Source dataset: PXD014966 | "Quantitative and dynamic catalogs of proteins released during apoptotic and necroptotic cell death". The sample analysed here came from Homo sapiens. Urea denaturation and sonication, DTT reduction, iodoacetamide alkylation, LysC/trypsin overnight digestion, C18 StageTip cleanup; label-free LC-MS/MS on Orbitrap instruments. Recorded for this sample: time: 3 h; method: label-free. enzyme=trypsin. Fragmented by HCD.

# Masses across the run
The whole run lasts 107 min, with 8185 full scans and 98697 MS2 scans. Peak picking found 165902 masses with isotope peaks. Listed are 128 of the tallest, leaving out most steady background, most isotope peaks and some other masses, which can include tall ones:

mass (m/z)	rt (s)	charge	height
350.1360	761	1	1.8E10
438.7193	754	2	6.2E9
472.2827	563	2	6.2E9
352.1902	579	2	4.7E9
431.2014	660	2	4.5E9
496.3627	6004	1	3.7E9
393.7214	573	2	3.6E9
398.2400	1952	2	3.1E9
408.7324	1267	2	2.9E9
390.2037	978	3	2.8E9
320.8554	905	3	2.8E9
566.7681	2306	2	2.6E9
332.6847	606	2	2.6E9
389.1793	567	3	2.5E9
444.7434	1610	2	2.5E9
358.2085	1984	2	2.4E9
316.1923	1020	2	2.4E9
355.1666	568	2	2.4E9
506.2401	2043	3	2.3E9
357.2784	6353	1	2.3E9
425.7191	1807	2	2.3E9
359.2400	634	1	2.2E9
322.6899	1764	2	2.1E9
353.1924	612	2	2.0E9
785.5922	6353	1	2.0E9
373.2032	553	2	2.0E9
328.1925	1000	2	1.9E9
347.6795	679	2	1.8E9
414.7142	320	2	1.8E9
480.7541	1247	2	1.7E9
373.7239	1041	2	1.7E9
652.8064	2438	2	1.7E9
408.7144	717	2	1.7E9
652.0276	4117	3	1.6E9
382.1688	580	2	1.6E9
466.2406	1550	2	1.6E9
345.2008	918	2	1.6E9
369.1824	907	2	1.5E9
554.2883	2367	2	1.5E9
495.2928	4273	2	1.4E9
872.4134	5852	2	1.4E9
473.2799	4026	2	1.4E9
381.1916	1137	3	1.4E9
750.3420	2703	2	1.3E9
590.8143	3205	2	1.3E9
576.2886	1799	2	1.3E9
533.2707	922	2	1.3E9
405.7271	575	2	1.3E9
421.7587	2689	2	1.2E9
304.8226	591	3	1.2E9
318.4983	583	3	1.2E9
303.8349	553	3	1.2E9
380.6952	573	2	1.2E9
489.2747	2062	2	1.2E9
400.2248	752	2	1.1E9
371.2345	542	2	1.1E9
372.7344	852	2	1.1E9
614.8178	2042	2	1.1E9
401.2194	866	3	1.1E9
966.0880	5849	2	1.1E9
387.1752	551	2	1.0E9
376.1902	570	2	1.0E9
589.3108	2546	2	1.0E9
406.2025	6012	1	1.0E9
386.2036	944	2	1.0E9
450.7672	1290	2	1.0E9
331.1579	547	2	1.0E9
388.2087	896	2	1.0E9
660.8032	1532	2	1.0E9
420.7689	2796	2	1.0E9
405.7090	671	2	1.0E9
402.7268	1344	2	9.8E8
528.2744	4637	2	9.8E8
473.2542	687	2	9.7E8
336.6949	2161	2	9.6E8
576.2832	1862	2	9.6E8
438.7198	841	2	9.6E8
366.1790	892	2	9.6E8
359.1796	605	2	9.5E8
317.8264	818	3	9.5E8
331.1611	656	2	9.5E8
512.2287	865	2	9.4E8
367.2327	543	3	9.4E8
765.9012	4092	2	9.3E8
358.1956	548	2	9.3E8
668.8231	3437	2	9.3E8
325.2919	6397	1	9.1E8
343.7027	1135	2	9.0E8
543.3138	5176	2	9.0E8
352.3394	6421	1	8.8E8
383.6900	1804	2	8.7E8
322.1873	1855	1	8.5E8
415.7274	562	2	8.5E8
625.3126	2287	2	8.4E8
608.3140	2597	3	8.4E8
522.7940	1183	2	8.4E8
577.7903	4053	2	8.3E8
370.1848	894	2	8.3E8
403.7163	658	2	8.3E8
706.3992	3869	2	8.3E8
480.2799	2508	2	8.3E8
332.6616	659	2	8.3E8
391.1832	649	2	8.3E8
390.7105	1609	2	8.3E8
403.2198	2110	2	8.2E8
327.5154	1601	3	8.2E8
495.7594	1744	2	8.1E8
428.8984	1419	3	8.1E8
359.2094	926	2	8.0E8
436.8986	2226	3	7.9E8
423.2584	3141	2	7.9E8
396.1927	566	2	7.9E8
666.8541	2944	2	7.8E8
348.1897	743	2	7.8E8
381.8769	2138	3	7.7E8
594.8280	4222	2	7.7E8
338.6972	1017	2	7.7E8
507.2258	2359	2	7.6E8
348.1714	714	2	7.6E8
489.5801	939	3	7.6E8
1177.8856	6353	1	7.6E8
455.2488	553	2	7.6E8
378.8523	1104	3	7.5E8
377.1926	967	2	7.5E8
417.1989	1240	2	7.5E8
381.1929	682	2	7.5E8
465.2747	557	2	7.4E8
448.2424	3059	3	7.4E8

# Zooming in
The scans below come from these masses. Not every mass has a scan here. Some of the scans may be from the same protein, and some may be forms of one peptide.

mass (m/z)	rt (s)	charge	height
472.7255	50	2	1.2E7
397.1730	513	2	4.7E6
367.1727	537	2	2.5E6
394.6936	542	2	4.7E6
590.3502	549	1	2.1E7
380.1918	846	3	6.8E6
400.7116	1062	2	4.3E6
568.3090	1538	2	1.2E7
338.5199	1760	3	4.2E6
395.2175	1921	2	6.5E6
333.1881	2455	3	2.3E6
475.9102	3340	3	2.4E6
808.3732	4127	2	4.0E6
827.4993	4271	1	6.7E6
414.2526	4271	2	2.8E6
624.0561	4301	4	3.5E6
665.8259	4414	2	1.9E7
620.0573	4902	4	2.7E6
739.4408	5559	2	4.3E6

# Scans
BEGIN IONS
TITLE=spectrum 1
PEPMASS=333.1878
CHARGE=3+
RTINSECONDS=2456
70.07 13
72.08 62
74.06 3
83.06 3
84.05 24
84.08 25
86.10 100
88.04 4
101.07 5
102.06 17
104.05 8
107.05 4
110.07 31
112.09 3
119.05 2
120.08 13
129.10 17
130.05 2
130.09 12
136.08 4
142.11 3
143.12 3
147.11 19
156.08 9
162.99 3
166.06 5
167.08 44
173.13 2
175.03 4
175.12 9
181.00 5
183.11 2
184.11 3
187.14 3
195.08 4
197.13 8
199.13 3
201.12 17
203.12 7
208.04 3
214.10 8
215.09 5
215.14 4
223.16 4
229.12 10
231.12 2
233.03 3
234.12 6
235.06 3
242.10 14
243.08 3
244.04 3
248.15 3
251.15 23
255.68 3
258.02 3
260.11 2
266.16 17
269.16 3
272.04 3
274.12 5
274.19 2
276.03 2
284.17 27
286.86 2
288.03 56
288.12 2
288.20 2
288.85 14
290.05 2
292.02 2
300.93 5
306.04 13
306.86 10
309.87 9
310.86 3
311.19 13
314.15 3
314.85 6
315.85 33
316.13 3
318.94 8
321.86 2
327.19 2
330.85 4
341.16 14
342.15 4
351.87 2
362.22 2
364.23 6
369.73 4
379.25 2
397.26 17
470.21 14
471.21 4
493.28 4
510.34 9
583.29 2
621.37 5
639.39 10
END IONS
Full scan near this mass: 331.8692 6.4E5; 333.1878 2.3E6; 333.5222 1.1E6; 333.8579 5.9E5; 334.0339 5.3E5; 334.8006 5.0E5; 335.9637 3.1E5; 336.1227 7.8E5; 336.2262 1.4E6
Peptide matches:
* QMVEILHK: 0.99
Protein: Glutaredoxin-3 (GLRX3, O76003)
Fragment ions: 147.11 is y(1) +K; 74.06 is y(1)^2; 284.17 is y(2) +H; 397.26 is y(3) +L; 199.13 is y(3)^2; 510.34 is y(4) +I; 255.68 is y(4)^2; 639.39 is y(5) +E; 369.73 is y(6)^2 +V; 260.11 is b(2) +QM; 129.10 is y(1)-H2O; 130.09 is y(1)-NH3; 266.16 is y(2)-H2O; 379.25 is y(3)-H2O; 621.37 is y(5)-H2O; 311.19 is y(5)-H2O^2; 242.10 is b(2)-H2O; 243.08 is b(2)-NH3; 341.16 is b(3)-H2O; 342.15 is b(3)-NH3; 470.21 is b(4)-H2O; 583.29 is b(5)-H2O; 101.07 is a(1); 327.19 is p-H2O^3; 201.12 is internal VE-CO; 203.12 is internal MV-CO; 223.16 is internal LH-CO; 229.12 is internal VE; 231.12 is internal MV; 251.15 is internal LH; 364.23 is internal ILH; 493.28 is internal EILH; 72.08 is V immonium; 84.05 is E-H2O immonium; 84.08 is K-NH3 immonium; 86.10 is L/I immonium; 102.06 is E immonium; 104.05 is M immonium; 110.07 is H immonium

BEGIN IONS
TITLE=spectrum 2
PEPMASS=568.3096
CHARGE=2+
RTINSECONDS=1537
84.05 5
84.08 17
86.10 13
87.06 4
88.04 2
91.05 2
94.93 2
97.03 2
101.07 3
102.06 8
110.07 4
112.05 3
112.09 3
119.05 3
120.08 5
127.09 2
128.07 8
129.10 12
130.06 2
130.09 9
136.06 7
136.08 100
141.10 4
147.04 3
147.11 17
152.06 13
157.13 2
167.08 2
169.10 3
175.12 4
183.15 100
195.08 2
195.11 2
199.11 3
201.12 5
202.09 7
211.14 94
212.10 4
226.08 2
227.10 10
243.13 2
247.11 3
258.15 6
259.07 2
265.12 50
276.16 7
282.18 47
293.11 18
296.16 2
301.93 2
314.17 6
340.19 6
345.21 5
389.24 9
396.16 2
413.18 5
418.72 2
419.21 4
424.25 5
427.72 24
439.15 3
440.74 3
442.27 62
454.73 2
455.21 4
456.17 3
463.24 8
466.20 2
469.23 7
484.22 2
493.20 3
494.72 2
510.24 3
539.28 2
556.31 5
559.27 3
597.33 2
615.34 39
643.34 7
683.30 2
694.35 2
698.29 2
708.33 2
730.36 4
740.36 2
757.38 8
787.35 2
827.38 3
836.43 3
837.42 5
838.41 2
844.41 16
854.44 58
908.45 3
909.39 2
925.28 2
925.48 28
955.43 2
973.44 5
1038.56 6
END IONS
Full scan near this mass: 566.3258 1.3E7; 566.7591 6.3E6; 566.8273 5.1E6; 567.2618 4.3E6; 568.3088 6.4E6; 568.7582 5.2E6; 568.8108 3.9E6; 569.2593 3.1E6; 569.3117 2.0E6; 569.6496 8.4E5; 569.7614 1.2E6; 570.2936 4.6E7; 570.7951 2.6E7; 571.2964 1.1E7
Peptide matches:
* PLAPNSNPPTK: 0.99
Protein: Zinc finger E-box-binding homeobox 2 (ZEB2, O60315)
Fragment ions: 147.11 is y(1) +K; 345.21 is y(3) +PT; 442.27 is y(4) +P; 556.31 is y(5) +N; 643.34 is y(6) +S; 757.38 is y(7) +N; 854.44 is y(8) +P; 427.72 is y(8)^2; 925.48 is y(9) +A; 463.24 is y(9)^2; 1038.56 is y(10) +L; 211.14 is b(2) +PL; 282.18 is b(3) +A; 694.35 is b(7); 129.10 is y(1)-H2O; 130.09 is y(1)-NH3; 424.25 is y(4)-H2O; 539.28 is y(5)-NH3; 740.36 is y(7)-NH3; 836.43 is y(8)-H2O; 418.72 is y(8)-H2O^2; 419.21 is y(8)-NH3^2; 908.45 is y(9)-NH3; 454.73 is y(9)-NH3^2; 183.15 is a(2); 141.10 is internal AP-CO; 169.10 is internal AP; 195.11 is internal PP; 199.11 is internal PT; 212.10 is internal PN; 296.16 is internal PPT; 413.18 is internal PNSN; 84.08 is K-NH3 immonium; 86.10 is L/I immonium; 87.06 is N immonium

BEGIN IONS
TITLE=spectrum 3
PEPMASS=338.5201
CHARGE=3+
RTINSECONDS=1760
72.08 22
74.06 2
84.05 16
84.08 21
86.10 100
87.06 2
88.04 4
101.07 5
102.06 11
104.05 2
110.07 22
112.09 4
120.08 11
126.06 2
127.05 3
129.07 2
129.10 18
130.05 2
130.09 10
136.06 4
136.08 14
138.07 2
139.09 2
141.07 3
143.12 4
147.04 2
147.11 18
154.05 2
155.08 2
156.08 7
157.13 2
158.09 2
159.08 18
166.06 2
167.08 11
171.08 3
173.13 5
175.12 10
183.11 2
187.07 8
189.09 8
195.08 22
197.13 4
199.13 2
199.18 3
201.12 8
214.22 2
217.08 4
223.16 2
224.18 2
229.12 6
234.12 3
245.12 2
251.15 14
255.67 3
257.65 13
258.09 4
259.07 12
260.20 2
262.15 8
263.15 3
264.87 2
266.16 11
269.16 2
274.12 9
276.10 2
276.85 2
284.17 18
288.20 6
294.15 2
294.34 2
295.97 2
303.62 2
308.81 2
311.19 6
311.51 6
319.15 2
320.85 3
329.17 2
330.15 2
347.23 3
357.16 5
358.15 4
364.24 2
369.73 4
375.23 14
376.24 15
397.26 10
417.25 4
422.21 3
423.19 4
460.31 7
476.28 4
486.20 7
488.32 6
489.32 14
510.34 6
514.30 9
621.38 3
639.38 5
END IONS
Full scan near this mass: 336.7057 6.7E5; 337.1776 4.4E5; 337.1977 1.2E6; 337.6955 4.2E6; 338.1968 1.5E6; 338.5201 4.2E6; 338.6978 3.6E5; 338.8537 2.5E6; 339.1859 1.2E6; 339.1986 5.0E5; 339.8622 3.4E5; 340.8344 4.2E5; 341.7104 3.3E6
Relative to scan 1, this peptide measures about 16.00 Da heavier. The peaks in common include scan 1's y(1)^2, y(2), y(3), y(3)^2, y(4), y(4)^2, y(5) and y(6)^2. Moved by the same mass: scan 1's b(2) to 276.10.
Peptide matches:
* QM(ox)VEILHK: 0.99
Protein: Glutaredoxin-3 (GLRX3, O76003)
Fragment ions: 147.11 is y(1) +K; 74.06 is y(1)^2; 284.17 is y(2) +H; 397.26 is y(3) +L; 199.13 is y(3)^2; 510.34 is y(4) +I; 255.67 is y(4)^2; 639.38 is y(5) +E; 369.73 is y(6)^2 +V; 276.10 is b(2) +QM(ox); 129.10 is y(1)-H2O; 130.09 is y(1)-NH3; 266.16 is y(2)-H2O; 621.38 is y(5)-H2O; 311.19 is y(5)-H2O^2; 258.09 is b(2)-H2O; 259.07 is b(2)-NH3; 357.16 is b(3)-H2O; 358.15 is b(3)-NH3; 486.20 is b(4)-H2O; 101.07 is a(1); 364.24 is internal ILH; 72.08 is V immonium; 84.05 is E-H2O immonium; 84.08 is K-NH3 immonium; 86.10 is L/I immonium; 102.06 is E immonium; 104.05 is M immonium; 110.07 is H immonium

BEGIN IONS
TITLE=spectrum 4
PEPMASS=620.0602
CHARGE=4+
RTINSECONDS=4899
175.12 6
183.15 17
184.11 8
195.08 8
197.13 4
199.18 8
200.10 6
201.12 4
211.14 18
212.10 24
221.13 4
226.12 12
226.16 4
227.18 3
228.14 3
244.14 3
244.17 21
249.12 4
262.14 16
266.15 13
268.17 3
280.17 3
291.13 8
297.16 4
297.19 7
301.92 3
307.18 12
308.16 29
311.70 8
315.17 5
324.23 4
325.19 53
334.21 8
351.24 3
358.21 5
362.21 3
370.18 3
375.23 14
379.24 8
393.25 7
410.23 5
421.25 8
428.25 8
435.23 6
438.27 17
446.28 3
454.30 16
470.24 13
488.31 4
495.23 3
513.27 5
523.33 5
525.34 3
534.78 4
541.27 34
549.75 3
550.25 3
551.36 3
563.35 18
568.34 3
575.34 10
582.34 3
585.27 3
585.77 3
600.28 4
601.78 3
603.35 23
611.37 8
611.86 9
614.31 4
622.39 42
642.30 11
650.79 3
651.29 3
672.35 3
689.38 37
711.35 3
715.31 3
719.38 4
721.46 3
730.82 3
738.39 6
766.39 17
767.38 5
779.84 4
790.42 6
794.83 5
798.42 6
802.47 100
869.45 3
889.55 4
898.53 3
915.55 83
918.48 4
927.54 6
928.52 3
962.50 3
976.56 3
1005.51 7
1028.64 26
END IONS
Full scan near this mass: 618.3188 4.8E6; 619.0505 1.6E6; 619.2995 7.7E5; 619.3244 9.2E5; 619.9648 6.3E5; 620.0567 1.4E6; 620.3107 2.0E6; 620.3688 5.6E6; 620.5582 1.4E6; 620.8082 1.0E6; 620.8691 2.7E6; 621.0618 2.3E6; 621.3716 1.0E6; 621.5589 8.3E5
Peptide matches:
* RSPEAPQPVIAMEEPAVPAPLPK with an iron(III) ion in place of three protons (+52.911 Da) (unlocalised): 0.90
Protein: Hematopoietic lineage cell-specific protein (HCLS1, P14317)
Fragment ions: 244.17 is y(2) +PK; 454.30 is y(4) +PL; 525.34 is y(5) +A; 622.39 is y(6) +P; 311.70 is y(6)^2; 721.46 is y(7) +V; 889.55 is y(9) +PA; 244.14 is b(2) +RS; 470.24 is b(4) +PE; 541.27 is b(5) +A; 766.39 is b(7) +PQ; 962.50 is b(9) +PV; 794.83 is b(14)^2; 226.16 is y(2)-H2O; 262.14 is b(5)-H2O^2; 738.39 is a(7)

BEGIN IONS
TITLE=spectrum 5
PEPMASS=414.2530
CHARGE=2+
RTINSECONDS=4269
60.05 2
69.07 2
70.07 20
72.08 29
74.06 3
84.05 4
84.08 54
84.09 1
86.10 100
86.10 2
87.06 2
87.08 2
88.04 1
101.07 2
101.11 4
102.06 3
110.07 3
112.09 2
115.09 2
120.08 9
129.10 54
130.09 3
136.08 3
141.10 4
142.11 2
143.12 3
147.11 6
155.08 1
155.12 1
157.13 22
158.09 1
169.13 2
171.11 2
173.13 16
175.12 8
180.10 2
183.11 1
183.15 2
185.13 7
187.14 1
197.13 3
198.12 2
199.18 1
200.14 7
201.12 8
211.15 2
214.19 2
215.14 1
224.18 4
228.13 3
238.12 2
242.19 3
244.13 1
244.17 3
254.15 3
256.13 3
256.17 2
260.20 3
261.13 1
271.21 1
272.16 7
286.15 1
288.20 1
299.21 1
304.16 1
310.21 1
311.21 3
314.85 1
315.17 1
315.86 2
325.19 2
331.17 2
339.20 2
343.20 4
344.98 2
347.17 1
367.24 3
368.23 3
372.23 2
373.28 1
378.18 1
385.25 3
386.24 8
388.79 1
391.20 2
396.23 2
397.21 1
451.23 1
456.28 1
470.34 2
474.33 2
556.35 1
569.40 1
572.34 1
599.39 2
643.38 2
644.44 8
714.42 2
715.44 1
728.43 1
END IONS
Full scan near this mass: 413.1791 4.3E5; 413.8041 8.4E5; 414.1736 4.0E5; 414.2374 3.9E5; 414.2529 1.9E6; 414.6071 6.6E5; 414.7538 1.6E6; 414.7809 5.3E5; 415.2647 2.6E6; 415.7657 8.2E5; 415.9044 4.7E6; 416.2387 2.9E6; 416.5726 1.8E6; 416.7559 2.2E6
Peptide matches:
* LTGIAQPK: 0.99
Protein: Homeobox protein TGIF2LX (TGIF2LX, Q8IUE1)
Fragment ions: 147.11 is y(1) +K; 244.17 is y(2) +P; 372.23 is y(3) +Q; 556.35 is y(5) +IA; 714.42 is y(7) +TG; 215.14 is b(2) +LT; 272.16 is b(3) +G; 385.25 is b(4) +I; 456.28 is b(5) +A; 129.10 is y(1)-H2O; 130.09 is y(1)-NH3; 197.13 is b(2)-H2O; 254.15 is b(3)-H2O; 367.24 is b(4)-H2O; 187.14 is a(2); 343.20 is internal TGIA; 70.07 is P immonium; 74.06 is T immonium; 84.05 is Q-NH3 immonium; 84.08 is K-NH3 immonium; 86.10 is L/I immonium; 101.07 is Q immonium; 101.11 is K immonium

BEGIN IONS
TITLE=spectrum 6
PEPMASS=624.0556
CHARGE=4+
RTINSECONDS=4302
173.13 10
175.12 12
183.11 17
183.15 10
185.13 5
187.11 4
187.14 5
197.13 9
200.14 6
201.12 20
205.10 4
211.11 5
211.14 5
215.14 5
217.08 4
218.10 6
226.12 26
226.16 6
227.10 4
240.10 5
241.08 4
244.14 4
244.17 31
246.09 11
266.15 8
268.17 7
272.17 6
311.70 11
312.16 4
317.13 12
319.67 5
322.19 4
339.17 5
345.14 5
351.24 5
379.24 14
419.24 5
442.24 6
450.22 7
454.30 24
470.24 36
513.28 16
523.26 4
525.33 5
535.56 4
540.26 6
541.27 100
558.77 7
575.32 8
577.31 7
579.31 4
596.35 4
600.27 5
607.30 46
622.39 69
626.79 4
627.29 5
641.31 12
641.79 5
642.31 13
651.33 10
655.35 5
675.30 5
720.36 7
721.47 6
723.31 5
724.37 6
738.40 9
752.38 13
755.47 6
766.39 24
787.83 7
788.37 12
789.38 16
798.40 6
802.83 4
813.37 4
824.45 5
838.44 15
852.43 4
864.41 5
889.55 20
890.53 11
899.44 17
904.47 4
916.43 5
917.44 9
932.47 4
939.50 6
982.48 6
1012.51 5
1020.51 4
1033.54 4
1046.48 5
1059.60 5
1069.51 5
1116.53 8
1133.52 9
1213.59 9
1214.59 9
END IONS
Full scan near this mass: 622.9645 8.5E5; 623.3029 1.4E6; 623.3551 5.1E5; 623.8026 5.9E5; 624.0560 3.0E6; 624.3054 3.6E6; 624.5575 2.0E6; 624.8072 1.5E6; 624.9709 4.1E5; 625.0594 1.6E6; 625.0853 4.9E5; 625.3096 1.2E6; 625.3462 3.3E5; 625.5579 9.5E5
Against scan 4, this peptide measures about 15.98 Da heavier. The peaks in common include that scan's b(7), y(2), y(4), y(5), y(6), y(6)^2, y(7) and y(9). Shifted by that mass, divided by the ion's charge: that scan's b(14)^2 to 802.83.
Peptide matches:
* RSPEAPQPVIAM(ox)EEPAVPAPLPK + an iron(III) ion in place of three protons (+52.911 Da) (site open): 0.90
Protein: Hematopoietic lineage cell-specific protein (HCLS1, P14317)
Fragment ions: 244.17 is y(2) +PK; 454.30 is y(4) +PL; 525.33 is y(5) +A; 622.39 is y(6) +P; 311.70 is y(6)^2; 721.47 is y(7) +V; 889.55 is y(9) +PA; 864.41 is y(16)^2; 244.14 is b(2) +RS; 470.24 is b(4) +PE; 541.27 is b(5) +A; 319.67 is b(6)^2 +P; 766.39 is b(7) +Q; 802.83 is b(14)^2; 226.16 is y(2)-H2O; 523.26 is b(5)-H2O; 1116.53 is b(21)-H2O^2; 442.24 is a(4); 513.28 is a(5); 266.15 is internal PAP; 268.17 is internal PAV; 379.24 is internal PAPL

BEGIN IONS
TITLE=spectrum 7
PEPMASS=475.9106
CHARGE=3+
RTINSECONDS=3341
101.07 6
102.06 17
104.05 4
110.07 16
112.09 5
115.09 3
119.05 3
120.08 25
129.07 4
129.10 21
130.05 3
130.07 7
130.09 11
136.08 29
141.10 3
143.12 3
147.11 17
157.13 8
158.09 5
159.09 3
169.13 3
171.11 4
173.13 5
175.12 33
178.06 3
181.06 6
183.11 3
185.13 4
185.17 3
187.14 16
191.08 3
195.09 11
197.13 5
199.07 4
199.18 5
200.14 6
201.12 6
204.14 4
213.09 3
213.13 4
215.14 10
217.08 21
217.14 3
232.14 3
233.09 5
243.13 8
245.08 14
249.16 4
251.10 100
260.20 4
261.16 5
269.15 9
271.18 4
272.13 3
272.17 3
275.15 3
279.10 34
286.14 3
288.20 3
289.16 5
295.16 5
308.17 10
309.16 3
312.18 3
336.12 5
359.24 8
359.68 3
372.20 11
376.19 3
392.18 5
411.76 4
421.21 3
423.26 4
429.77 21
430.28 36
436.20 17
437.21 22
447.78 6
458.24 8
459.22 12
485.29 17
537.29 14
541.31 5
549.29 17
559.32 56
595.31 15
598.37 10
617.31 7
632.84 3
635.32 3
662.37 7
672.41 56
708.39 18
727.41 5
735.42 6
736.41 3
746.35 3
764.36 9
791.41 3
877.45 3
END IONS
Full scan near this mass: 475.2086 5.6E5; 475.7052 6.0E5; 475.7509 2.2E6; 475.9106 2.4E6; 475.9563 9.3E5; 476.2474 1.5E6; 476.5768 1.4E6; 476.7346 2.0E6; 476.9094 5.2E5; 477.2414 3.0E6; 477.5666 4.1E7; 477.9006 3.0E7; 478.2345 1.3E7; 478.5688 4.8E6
Peptide matches:
* GHLEPTELLM(ox)NR: 0.99
Protein: Zinc finger E-box-binding homeobox 2 (ZEB2, O60315)
Fragment ions: 175.12 is y(1) +R; 289.16 is y(2) +N; 436.20 is y(3) +M(ox); 549.29 is y(4) +L; 275.15 is y(4)^2; 662.37 is y(5) +L; 791.41 is y(6) +E; 195.09 is b(2) +GH; 308.17 is b(3) +L; 437.21 is b(4) +E; 635.32 is b(6) +PT; 764.36 is b(7) +E; 877.45 is b(8) +L; 158.09 is y(1)-NH3; 272.13 is y(2)-NH3; 372.20 is y(3)-CH4SO; 485.29 is y(4)-CH4SO; 598.37 is y(5)-CH4SO; 727.41 is y(6)-CH4SO; 617.31 is b(6)-H2O; 309.16 is b(6)-H2O^2; 746.35 is b(7)-H2O; 102.06 is E immonium; 104.05 is M immonium; 110.07 is H immonium; 112.09 is R-NH3 immonium

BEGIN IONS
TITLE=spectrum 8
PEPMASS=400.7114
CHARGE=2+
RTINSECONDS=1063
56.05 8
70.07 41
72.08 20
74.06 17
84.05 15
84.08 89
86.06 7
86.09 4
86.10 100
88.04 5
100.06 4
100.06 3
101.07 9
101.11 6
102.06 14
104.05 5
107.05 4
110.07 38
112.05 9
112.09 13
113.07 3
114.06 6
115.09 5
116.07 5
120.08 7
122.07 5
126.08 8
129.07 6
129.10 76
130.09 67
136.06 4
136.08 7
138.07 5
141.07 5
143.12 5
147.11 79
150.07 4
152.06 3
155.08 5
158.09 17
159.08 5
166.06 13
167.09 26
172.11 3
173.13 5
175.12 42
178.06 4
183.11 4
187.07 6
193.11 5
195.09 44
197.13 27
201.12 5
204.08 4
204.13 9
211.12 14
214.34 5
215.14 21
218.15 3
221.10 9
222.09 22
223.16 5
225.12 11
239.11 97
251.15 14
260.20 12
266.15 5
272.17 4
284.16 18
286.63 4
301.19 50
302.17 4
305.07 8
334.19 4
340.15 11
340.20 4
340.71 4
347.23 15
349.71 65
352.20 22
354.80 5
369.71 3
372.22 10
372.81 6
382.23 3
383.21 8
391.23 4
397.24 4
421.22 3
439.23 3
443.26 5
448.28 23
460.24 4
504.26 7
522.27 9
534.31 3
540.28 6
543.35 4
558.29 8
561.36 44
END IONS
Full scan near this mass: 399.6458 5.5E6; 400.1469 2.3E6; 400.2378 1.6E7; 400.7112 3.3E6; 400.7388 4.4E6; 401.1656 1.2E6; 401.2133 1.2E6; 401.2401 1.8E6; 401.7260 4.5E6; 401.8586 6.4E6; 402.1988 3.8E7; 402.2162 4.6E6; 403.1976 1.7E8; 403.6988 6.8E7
Peptide matches:
* ELDAAPGK: 0.99
Protein: Protein SDA1 homolog (SDAD1, Q9NVU7)
Fragment ions: 147.11 is y(1) +K; 204.13 is y(2) +G; 301.19 is y(3) +P; 372.22 is y(4) +A; 443.26 is y(5) +A; 558.29 is y(6) +D; 129.10 is y(1)-H2O; 130.09 is y(1)-NH3; 284.16 is y(3)-NH3; 540.28 is y(6)-H2O; 225.12 is b(2)-H2O; 340.15 is b(3)-H2O; 102.06 is a(1); 215.14 is a(2); 70.07 is P immonium; 84.05 is E-H2O immonium; 84.08 is K-NH3 immonium; 86.10 is L/I immonium; 88.04 is D immonium; 101.11 is K immonium
Another precursor seems to contribute: THLTSLK, charge 2, m/z 400.24; its peaks: 239.11 is b(2); 260.20 is y(2); 347.23 is y(3); 352.20 is b(3); 448.28 is y(4); 561.36 is y(5)

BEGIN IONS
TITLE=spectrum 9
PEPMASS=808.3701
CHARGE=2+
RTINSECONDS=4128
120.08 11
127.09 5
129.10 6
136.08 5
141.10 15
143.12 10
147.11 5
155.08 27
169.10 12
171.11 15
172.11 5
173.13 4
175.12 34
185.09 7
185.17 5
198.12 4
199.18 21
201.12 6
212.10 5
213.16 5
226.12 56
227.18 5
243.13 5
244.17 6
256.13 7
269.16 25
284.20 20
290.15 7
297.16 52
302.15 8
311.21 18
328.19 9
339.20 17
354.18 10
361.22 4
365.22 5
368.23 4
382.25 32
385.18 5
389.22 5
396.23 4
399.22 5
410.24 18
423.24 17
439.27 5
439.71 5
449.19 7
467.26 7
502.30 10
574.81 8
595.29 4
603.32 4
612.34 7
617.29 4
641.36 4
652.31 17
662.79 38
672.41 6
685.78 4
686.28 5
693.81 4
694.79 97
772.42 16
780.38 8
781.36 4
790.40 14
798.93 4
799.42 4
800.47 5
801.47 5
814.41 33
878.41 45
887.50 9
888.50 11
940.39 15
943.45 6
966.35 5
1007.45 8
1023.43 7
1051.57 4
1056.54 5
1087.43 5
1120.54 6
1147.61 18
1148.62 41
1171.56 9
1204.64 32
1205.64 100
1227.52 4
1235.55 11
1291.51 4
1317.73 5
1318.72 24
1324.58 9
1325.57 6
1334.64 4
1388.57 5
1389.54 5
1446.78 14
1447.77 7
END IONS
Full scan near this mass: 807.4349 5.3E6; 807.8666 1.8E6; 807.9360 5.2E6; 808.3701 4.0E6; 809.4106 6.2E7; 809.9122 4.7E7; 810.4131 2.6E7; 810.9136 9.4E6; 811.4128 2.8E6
Peptide matches: unassigned
A peptide near this m/z would explain some peaks: APGAIGPYSQAVLVDR, charge 2, m/z 807.43; its peaks: 169.10 is b(2); 175.12 is y(1); 226.12 is b(3); 290.15 is y(2); 297.16 is b(4); 389.22 is y(3); 410.24 is b(5); 467.26 is b(6); 502.30 is y(4); 814.41 is b(9); 887.50 is y(8); 1147.61 is y(10); 1204.64 is y(11)

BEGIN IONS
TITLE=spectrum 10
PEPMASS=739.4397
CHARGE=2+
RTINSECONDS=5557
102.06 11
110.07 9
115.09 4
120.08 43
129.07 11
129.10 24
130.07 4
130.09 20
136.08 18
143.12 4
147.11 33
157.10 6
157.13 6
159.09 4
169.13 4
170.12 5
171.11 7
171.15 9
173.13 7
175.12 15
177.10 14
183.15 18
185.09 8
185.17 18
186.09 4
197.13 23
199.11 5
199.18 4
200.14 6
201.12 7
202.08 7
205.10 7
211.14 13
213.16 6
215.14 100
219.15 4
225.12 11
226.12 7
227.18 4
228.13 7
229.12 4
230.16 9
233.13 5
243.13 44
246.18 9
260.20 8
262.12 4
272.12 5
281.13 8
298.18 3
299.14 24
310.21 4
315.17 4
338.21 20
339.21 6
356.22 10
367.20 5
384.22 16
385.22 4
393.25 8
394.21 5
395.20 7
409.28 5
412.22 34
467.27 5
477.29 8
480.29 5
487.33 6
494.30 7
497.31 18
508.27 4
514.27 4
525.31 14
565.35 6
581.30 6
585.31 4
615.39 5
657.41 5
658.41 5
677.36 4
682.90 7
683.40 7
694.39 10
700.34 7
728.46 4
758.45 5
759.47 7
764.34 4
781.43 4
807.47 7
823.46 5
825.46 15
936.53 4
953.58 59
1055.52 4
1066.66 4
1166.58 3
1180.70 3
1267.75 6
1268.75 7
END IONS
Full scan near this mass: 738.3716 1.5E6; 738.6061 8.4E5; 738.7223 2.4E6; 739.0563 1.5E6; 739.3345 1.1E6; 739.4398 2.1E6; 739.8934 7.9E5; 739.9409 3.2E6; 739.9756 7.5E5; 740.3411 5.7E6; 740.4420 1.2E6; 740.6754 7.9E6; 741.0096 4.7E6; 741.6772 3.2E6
Peptide matches:
* LPSNLPQLQNLIK: 0.99
Protein: Protein SDA1 homolog (SDAD1, Q9NVU7)
Fragment ions: 147.11 is y(1) +K; 260.20 is y(2) +I; 487.33 is y(4) +NL; 615.39 is y(5) +Q; 728.46 is y(6) +L; 953.58 is y(8) +PQ; 477.29 is y(8)^2; 1066.66 is y(9) +L; 1180.70 is y(10) +N; 1267.75 is y(11) +S; 682.90 is y(12)^2 +P; 211.14 is b(2) +LP; 298.18 is b(3) +S; 412.22 is b(4) +N; 525.31 is b(5) +L; 129.10 is y(1)-H2O; 130.09 is y(1)-NH3; 356.22 is y(6)-NH3^2; 394.21 is b(4)-H2O; 395.20 is b(4)-NH3; 508.27 is b(5)-NH3; 183.15 is a(2); 384.22 is a(4); 497.31 is a(5); 281.13 is internal PSN-H2O; 299.14 is internal PSN; 315.17 is internal SNL; 339.21 is internal LPQ; 467.27 is internal PQLQ; 581.30 is internal PQLQN; 694.39 is internal PQLQNL; 683.40 is y(12)^2 iso1; 1268.75 is y(11) iso1

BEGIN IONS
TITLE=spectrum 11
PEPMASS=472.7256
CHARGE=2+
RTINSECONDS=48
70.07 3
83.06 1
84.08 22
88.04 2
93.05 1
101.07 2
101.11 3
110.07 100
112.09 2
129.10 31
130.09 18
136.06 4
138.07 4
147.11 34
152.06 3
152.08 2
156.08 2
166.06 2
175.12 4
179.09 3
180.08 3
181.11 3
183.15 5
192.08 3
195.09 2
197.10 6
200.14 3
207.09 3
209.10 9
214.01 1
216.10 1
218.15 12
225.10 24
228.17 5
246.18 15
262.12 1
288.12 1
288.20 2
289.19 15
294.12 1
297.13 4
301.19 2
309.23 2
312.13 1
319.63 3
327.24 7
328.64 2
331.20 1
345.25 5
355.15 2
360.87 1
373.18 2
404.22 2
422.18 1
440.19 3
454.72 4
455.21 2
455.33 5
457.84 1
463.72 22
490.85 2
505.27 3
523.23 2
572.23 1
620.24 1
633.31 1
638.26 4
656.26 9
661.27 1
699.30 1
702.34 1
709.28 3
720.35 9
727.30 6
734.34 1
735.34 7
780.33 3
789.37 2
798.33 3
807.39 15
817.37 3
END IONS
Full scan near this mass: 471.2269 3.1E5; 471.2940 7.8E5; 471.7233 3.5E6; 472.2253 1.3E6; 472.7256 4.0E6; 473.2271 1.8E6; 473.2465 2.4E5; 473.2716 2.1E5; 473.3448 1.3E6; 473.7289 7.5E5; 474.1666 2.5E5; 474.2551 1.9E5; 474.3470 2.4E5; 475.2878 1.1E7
Peptide matches:
* HSSQTDAAK: 0.99
Protein: Hematopoietic lineage cell-specific protein (HCLS1, P14317)
Fragment ions: 147.11 is y(1) +K; 218.15 is y(2) +A; 289.19 is y(3) +A; 404.22 is y(4) +D; 505.27 is y(5) +T; 720.35 is y(7) +SQ; 807.39 is y(8) +S; 225.10 is b(2) +HS; 312.13 is b(3) +S; 440.19 is b(4) +Q; 656.26 is b(6) +TD; 328.64 is b(6)^2; 727.30 is b(7) +A; 798.33 is b(8) +A; 129.10 is y(1)-H2O; 130.09 is y(1)-NH3; 200.14 is y(2)-H2O; 702.34 is y(7)-H2O; 789.37 is y(8)-H2O; 207.09 is b(2)-H2O; 294.12 is b(3)-H2O; 422.18 is b(4)-H2O; 523.23 is b(5)-H2O; 262.12 is b(5)-H2O^2; 638.26 is b(6)-H2O; 319.63 is b(6)-H2O^2; 709.28 is b(7)-H2O; 355.15 is b(7)-H2O^2; 780.33 is b(8)-H2O; 197.10 is a(2); 699.30 is a(7); 463.72 is p-H2O^2; 216.10 is internal SQ; 288.12 is internal TDA; 84.08 is K-NH3 immonium; 88.04 is D immonium; 101.07 is Q immonium; 101.11 is K immonium; 110.07 is H immonium

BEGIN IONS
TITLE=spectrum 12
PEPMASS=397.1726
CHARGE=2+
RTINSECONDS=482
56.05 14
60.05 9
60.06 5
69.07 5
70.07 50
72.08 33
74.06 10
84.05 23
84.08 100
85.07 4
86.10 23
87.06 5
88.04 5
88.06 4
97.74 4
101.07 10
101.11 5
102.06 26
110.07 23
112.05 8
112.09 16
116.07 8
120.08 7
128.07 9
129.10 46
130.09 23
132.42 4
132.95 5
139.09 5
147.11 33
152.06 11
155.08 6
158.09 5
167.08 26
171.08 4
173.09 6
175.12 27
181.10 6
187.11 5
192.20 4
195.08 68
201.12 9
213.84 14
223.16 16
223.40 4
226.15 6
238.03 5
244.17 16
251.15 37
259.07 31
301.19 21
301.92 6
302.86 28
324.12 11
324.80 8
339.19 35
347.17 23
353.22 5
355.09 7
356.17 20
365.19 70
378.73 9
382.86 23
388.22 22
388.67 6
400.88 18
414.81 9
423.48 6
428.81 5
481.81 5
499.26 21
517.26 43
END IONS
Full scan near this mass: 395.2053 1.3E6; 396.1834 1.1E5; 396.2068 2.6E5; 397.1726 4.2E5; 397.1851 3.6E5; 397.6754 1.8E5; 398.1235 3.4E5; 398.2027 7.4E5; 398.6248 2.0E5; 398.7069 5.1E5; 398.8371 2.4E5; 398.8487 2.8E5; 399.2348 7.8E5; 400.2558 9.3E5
Peptide matches:
* EM(ox)ESGPK: 0.99
Protein: Hematopoietic lineage cell-specific protein (HCLS1, P14317)
Fragment ions: 147.11 is y(1) +K; 244.17 is y(2) +P; 301.19 is y(3) +G; 388.22 is y(4) +S; 517.26 is y(5) +E; 129.10 is y(1)-H2O; 130.09 is y(1)-NH3; 226.15 is y(2)-H2O; 499.26 is y(5)-H2O; 259.07 is b(2)-H2O; 102.06 is a(1); 60.05 is S immonium; 70.07 is P immonium; 84.05 is E-H2O immonium; 84.08 is K-NH3 immonium; 101.11 is K immonium

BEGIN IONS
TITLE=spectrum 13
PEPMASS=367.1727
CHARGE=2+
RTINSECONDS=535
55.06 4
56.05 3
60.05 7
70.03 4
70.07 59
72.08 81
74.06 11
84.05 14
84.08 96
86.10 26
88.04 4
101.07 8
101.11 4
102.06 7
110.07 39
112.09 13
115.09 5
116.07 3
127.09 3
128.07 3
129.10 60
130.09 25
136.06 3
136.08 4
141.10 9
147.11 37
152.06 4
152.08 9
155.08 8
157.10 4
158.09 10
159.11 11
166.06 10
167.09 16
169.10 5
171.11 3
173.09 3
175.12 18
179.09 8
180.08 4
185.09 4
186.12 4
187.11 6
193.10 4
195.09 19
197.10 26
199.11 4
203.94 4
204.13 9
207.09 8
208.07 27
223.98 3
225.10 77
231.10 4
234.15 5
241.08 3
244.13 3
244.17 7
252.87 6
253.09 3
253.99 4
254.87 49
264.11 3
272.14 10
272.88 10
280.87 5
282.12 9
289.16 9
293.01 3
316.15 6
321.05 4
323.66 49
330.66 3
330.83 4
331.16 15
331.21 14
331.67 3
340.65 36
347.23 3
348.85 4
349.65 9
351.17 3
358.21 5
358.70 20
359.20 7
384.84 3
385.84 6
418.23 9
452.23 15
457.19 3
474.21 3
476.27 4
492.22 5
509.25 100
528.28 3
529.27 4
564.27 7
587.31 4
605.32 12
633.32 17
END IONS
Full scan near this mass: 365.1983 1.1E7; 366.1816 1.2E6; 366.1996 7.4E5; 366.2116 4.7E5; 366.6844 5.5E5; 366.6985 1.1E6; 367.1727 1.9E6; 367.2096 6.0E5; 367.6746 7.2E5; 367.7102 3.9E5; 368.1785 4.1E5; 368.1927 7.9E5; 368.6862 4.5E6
Peptide matches:
* SHGYGGR: 0.98
Protein: Hematopoietic lineage cell-specific protein (HCLS1, P14317)
Fragment ions: 175.12 is y(1) +R; 289.16 is y(3) +GG; 452.23 is y(4) +Y; 509.25 is y(5) +G; 323.66 is y(6)^2 +H; 225.10 is b(2) +SH; 282.12 is b(3) +G; 158.09 is y(1)-NH3; 272.14 is y(3)-NH3; 492.22 is y(5)-NH3; 207.09 is b(2)-H2O; 264.11 is b(3)-H2O; 60.05 is a(1); 197.10 is a(2); 110.07 is H immonium; 112.09 is R-NH3 immonium; 136.08 is Y immonium

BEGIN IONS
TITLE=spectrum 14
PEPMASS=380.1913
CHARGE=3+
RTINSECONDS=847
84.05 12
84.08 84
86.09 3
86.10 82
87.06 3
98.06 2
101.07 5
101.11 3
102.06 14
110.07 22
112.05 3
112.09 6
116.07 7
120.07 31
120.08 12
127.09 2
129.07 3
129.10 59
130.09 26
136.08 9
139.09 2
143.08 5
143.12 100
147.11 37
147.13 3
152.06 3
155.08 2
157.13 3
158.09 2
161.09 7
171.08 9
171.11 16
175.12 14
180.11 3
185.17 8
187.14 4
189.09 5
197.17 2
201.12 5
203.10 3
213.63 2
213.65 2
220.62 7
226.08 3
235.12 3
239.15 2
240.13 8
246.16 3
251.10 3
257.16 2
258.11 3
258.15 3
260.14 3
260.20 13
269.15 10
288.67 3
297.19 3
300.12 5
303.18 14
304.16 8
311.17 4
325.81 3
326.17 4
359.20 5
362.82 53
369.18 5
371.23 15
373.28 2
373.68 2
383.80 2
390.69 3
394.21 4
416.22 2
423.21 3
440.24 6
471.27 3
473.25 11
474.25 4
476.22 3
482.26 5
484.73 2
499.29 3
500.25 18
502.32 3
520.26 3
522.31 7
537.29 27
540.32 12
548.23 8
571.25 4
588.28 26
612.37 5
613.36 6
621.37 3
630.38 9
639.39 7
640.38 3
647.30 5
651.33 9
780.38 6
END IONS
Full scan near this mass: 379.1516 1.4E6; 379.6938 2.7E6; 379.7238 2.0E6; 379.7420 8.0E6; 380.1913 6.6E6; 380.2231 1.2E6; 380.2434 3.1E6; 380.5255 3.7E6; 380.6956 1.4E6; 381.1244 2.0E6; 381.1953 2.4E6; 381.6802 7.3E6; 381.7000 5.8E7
Peptide matches:
* GLSTENPHGAR: 0.99
Protein: Tetratricopeptide repeat protein 4 (TTC4, O95801)
Fragment ions: 175.12 is y(1) +R; 246.16 is y(2) +A; 303.18 is y(3) +G; 440.24 is y(4) +H; 220.62 is y(4)^2; 537.29 is y(5) +P; 269.15 is y(5)^2; 651.33 is y(6) +N; 326.17 is y(6)^2; 780.38 is y(7) +E; 390.69 is y(7)^2; 484.73 is y(9)^2 +ST; 171.11 is b(2) +GL; 258.15 is b(3) +S; 158.09 is y(1)-NH3; 423.21 is y(4)-NH3; 520.26 is y(5)-NH3; 240.13 is b(3)-H2O; 143.12 is a(2); 84.05 is E-H2O immonium; 86.10 is L/I immonium; 87.06 is N immonium; 102.06 is E immonium; 110.07 is H immonium; 112.09 is R-NH3 immonium

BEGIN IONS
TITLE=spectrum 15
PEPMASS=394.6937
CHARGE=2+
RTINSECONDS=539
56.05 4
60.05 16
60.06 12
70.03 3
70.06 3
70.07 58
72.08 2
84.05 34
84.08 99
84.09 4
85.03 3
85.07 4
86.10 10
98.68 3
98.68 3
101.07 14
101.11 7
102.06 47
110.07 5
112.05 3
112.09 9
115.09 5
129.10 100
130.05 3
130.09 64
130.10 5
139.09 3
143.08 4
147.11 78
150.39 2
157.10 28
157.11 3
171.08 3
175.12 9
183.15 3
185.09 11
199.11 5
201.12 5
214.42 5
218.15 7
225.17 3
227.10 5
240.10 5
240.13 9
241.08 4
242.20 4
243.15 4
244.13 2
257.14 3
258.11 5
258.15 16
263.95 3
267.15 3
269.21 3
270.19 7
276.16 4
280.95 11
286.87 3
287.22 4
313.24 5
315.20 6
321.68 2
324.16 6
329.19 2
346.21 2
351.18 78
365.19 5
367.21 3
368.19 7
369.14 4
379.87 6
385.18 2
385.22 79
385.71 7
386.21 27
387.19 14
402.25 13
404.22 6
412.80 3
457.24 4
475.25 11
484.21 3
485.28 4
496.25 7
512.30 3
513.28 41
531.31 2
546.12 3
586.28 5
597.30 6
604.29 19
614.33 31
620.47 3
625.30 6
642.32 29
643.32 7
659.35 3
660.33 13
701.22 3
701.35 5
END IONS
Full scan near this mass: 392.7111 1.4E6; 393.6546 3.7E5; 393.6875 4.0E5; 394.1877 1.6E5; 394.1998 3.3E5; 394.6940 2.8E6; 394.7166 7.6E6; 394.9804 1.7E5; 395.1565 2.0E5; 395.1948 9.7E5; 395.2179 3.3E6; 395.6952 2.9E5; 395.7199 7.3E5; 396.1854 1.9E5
Peptide matches:
* SPEEQAK: 0.99
Protein: Tetratricopeptide repeat protein 4 (TTC4, O95801)
Fragment ions: 147.11 is y(1) +K; 218.15 is y(2) +A; 346.21 is y(3) +Q; 475.25 is y(4) +E; 604.29 is y(5) +E; 701.35 is y(6) +P; 351.18 is y(6)^2; 185.09 is b(2) +SP; 129.10 is y(1)-H2O; 130.09 is y(1)-NH3; 201.12 is y(2)-NH3; 457.24 is y(4)-H2O; 586.28 is y(5)-H2O; 60.05 is a(1); 157.10 is a(2); 484.21 is internal PEEQ; 70.07 is P immonium; 84.05 is E-H2O immonium; 84.08 is K-NH3 immonium; 101.07 is Q immonium; 101.11 is K immonium; 102.06 is E immonium; 130.10 is y(1)-H2O iso1

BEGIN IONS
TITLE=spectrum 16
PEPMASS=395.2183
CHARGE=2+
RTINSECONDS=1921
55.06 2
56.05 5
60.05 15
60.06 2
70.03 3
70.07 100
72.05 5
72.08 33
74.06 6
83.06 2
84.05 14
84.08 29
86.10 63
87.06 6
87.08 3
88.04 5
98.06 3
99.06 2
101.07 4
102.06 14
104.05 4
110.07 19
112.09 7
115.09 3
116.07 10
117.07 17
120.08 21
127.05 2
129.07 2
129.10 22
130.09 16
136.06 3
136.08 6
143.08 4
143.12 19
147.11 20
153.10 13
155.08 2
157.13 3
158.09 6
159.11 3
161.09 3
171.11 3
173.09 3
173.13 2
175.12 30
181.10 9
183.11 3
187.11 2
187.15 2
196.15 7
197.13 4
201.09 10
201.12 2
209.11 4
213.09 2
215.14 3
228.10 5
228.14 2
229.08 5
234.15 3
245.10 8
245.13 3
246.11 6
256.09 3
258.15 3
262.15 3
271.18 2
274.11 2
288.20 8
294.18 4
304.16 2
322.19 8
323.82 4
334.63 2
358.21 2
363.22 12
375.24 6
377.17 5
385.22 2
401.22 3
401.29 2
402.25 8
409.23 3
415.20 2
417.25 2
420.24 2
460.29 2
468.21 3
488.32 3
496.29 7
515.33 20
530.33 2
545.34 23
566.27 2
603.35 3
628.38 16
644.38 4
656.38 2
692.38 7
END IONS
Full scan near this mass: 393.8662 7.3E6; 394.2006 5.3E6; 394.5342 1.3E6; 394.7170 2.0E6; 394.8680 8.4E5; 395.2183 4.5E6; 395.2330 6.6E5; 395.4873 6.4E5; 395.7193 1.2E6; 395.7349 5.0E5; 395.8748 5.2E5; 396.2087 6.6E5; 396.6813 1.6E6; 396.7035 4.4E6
Peptide matches:
* PM(ox)GLLSR: 0.90
Fragment ions: 175.12 is y(1) +R; 262.15 is y(2) +S; 375.24 is y(3) +L; 488.32 is y(4) +L; 545.34 is y(5) +G; 692.38 is y(6) +M(ox); 245.10 is b(2) +PM(ox); 415.20 is b(4) +GL; 158.09 is y(1)-NH3; 245.13 is y(2)-NH3; 358.21 is y(3)-NH3; 628.38 is y(6)-CH4SO; 181.10 is b(2)-CH4SO; 363.22 is p-CH4SO^2; 60.05 is S immonium; 70.07 is P immonium; 86.10 is L/I immonium; 104.05 is M immonium; 112.09 is R-NH3 immonium

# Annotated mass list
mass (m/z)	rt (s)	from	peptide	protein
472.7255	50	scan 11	HSSQTDAAK	HCLS1
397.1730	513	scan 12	EM(ox)ESGPK	HCLS1
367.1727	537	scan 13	SHGYGGR	HCLS1
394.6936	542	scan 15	SPEEQAK	TTC4
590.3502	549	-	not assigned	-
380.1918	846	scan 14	GLSTENPHGAR	TTC4
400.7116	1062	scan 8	ELDAAPGK	SDAD1
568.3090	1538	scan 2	PLAPNSNPPTK	ZEB2
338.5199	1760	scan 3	QM(ox)VEILHK	GLRX3
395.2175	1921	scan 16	PM(ox)GLLSR	-
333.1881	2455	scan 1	QMVEILHK	GLRX3
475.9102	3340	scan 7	GHLEPTELLM(ox)NR	ZEB2
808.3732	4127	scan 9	not assigned	-
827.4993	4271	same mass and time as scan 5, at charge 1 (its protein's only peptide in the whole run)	LTGIAQPK	TGIF2LX (rests on one peptide)
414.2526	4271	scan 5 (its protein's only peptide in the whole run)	LTGIAQPK	TGIF2LX (rests on one peptide)
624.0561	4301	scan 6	RSPEAPQPVIAM(ox)EEPAVPAPLPK + an iron(III) ion in place of three protons (+52.911 Da) (site open)	HCLS1
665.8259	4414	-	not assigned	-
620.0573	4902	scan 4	RSPEAPQPVIAMEEPAVPAPLPK + an iron(III) ion in place of three protons (+52.911 Da) (site open)	HCLS1
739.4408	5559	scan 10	LPSNLPQLQNLIK	SDAD1

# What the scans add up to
- Scans 2 and 7: 2 peptides of Zinc finger E-box-binding homeobox 2 (ZEB2, O60315). These scans cover residues 714-724 and 1099-1110 of its 1214 residues.
- Scans 4, 6, 11, 12 and 13: 4 peptides of Hematopoietic lineage cell-specific protein (HCLS1, P14317). These scans cover residues 72-78, 80-86, 110-118 and 274-296 of its 486 residues.
- Scans 8 and 10: 2 peptides of Protein SDA1 homolog (SDAD1, Q9NVU7). These scans cover residues 9-21 and 567-574 of its 687 residues.
- Scans 14 and 15: 2 peptides of Tetratricopeptide repeat protein 4 (TTC4, O95801). These scans cover residues 74-80 and 255-265 of its 387 residues.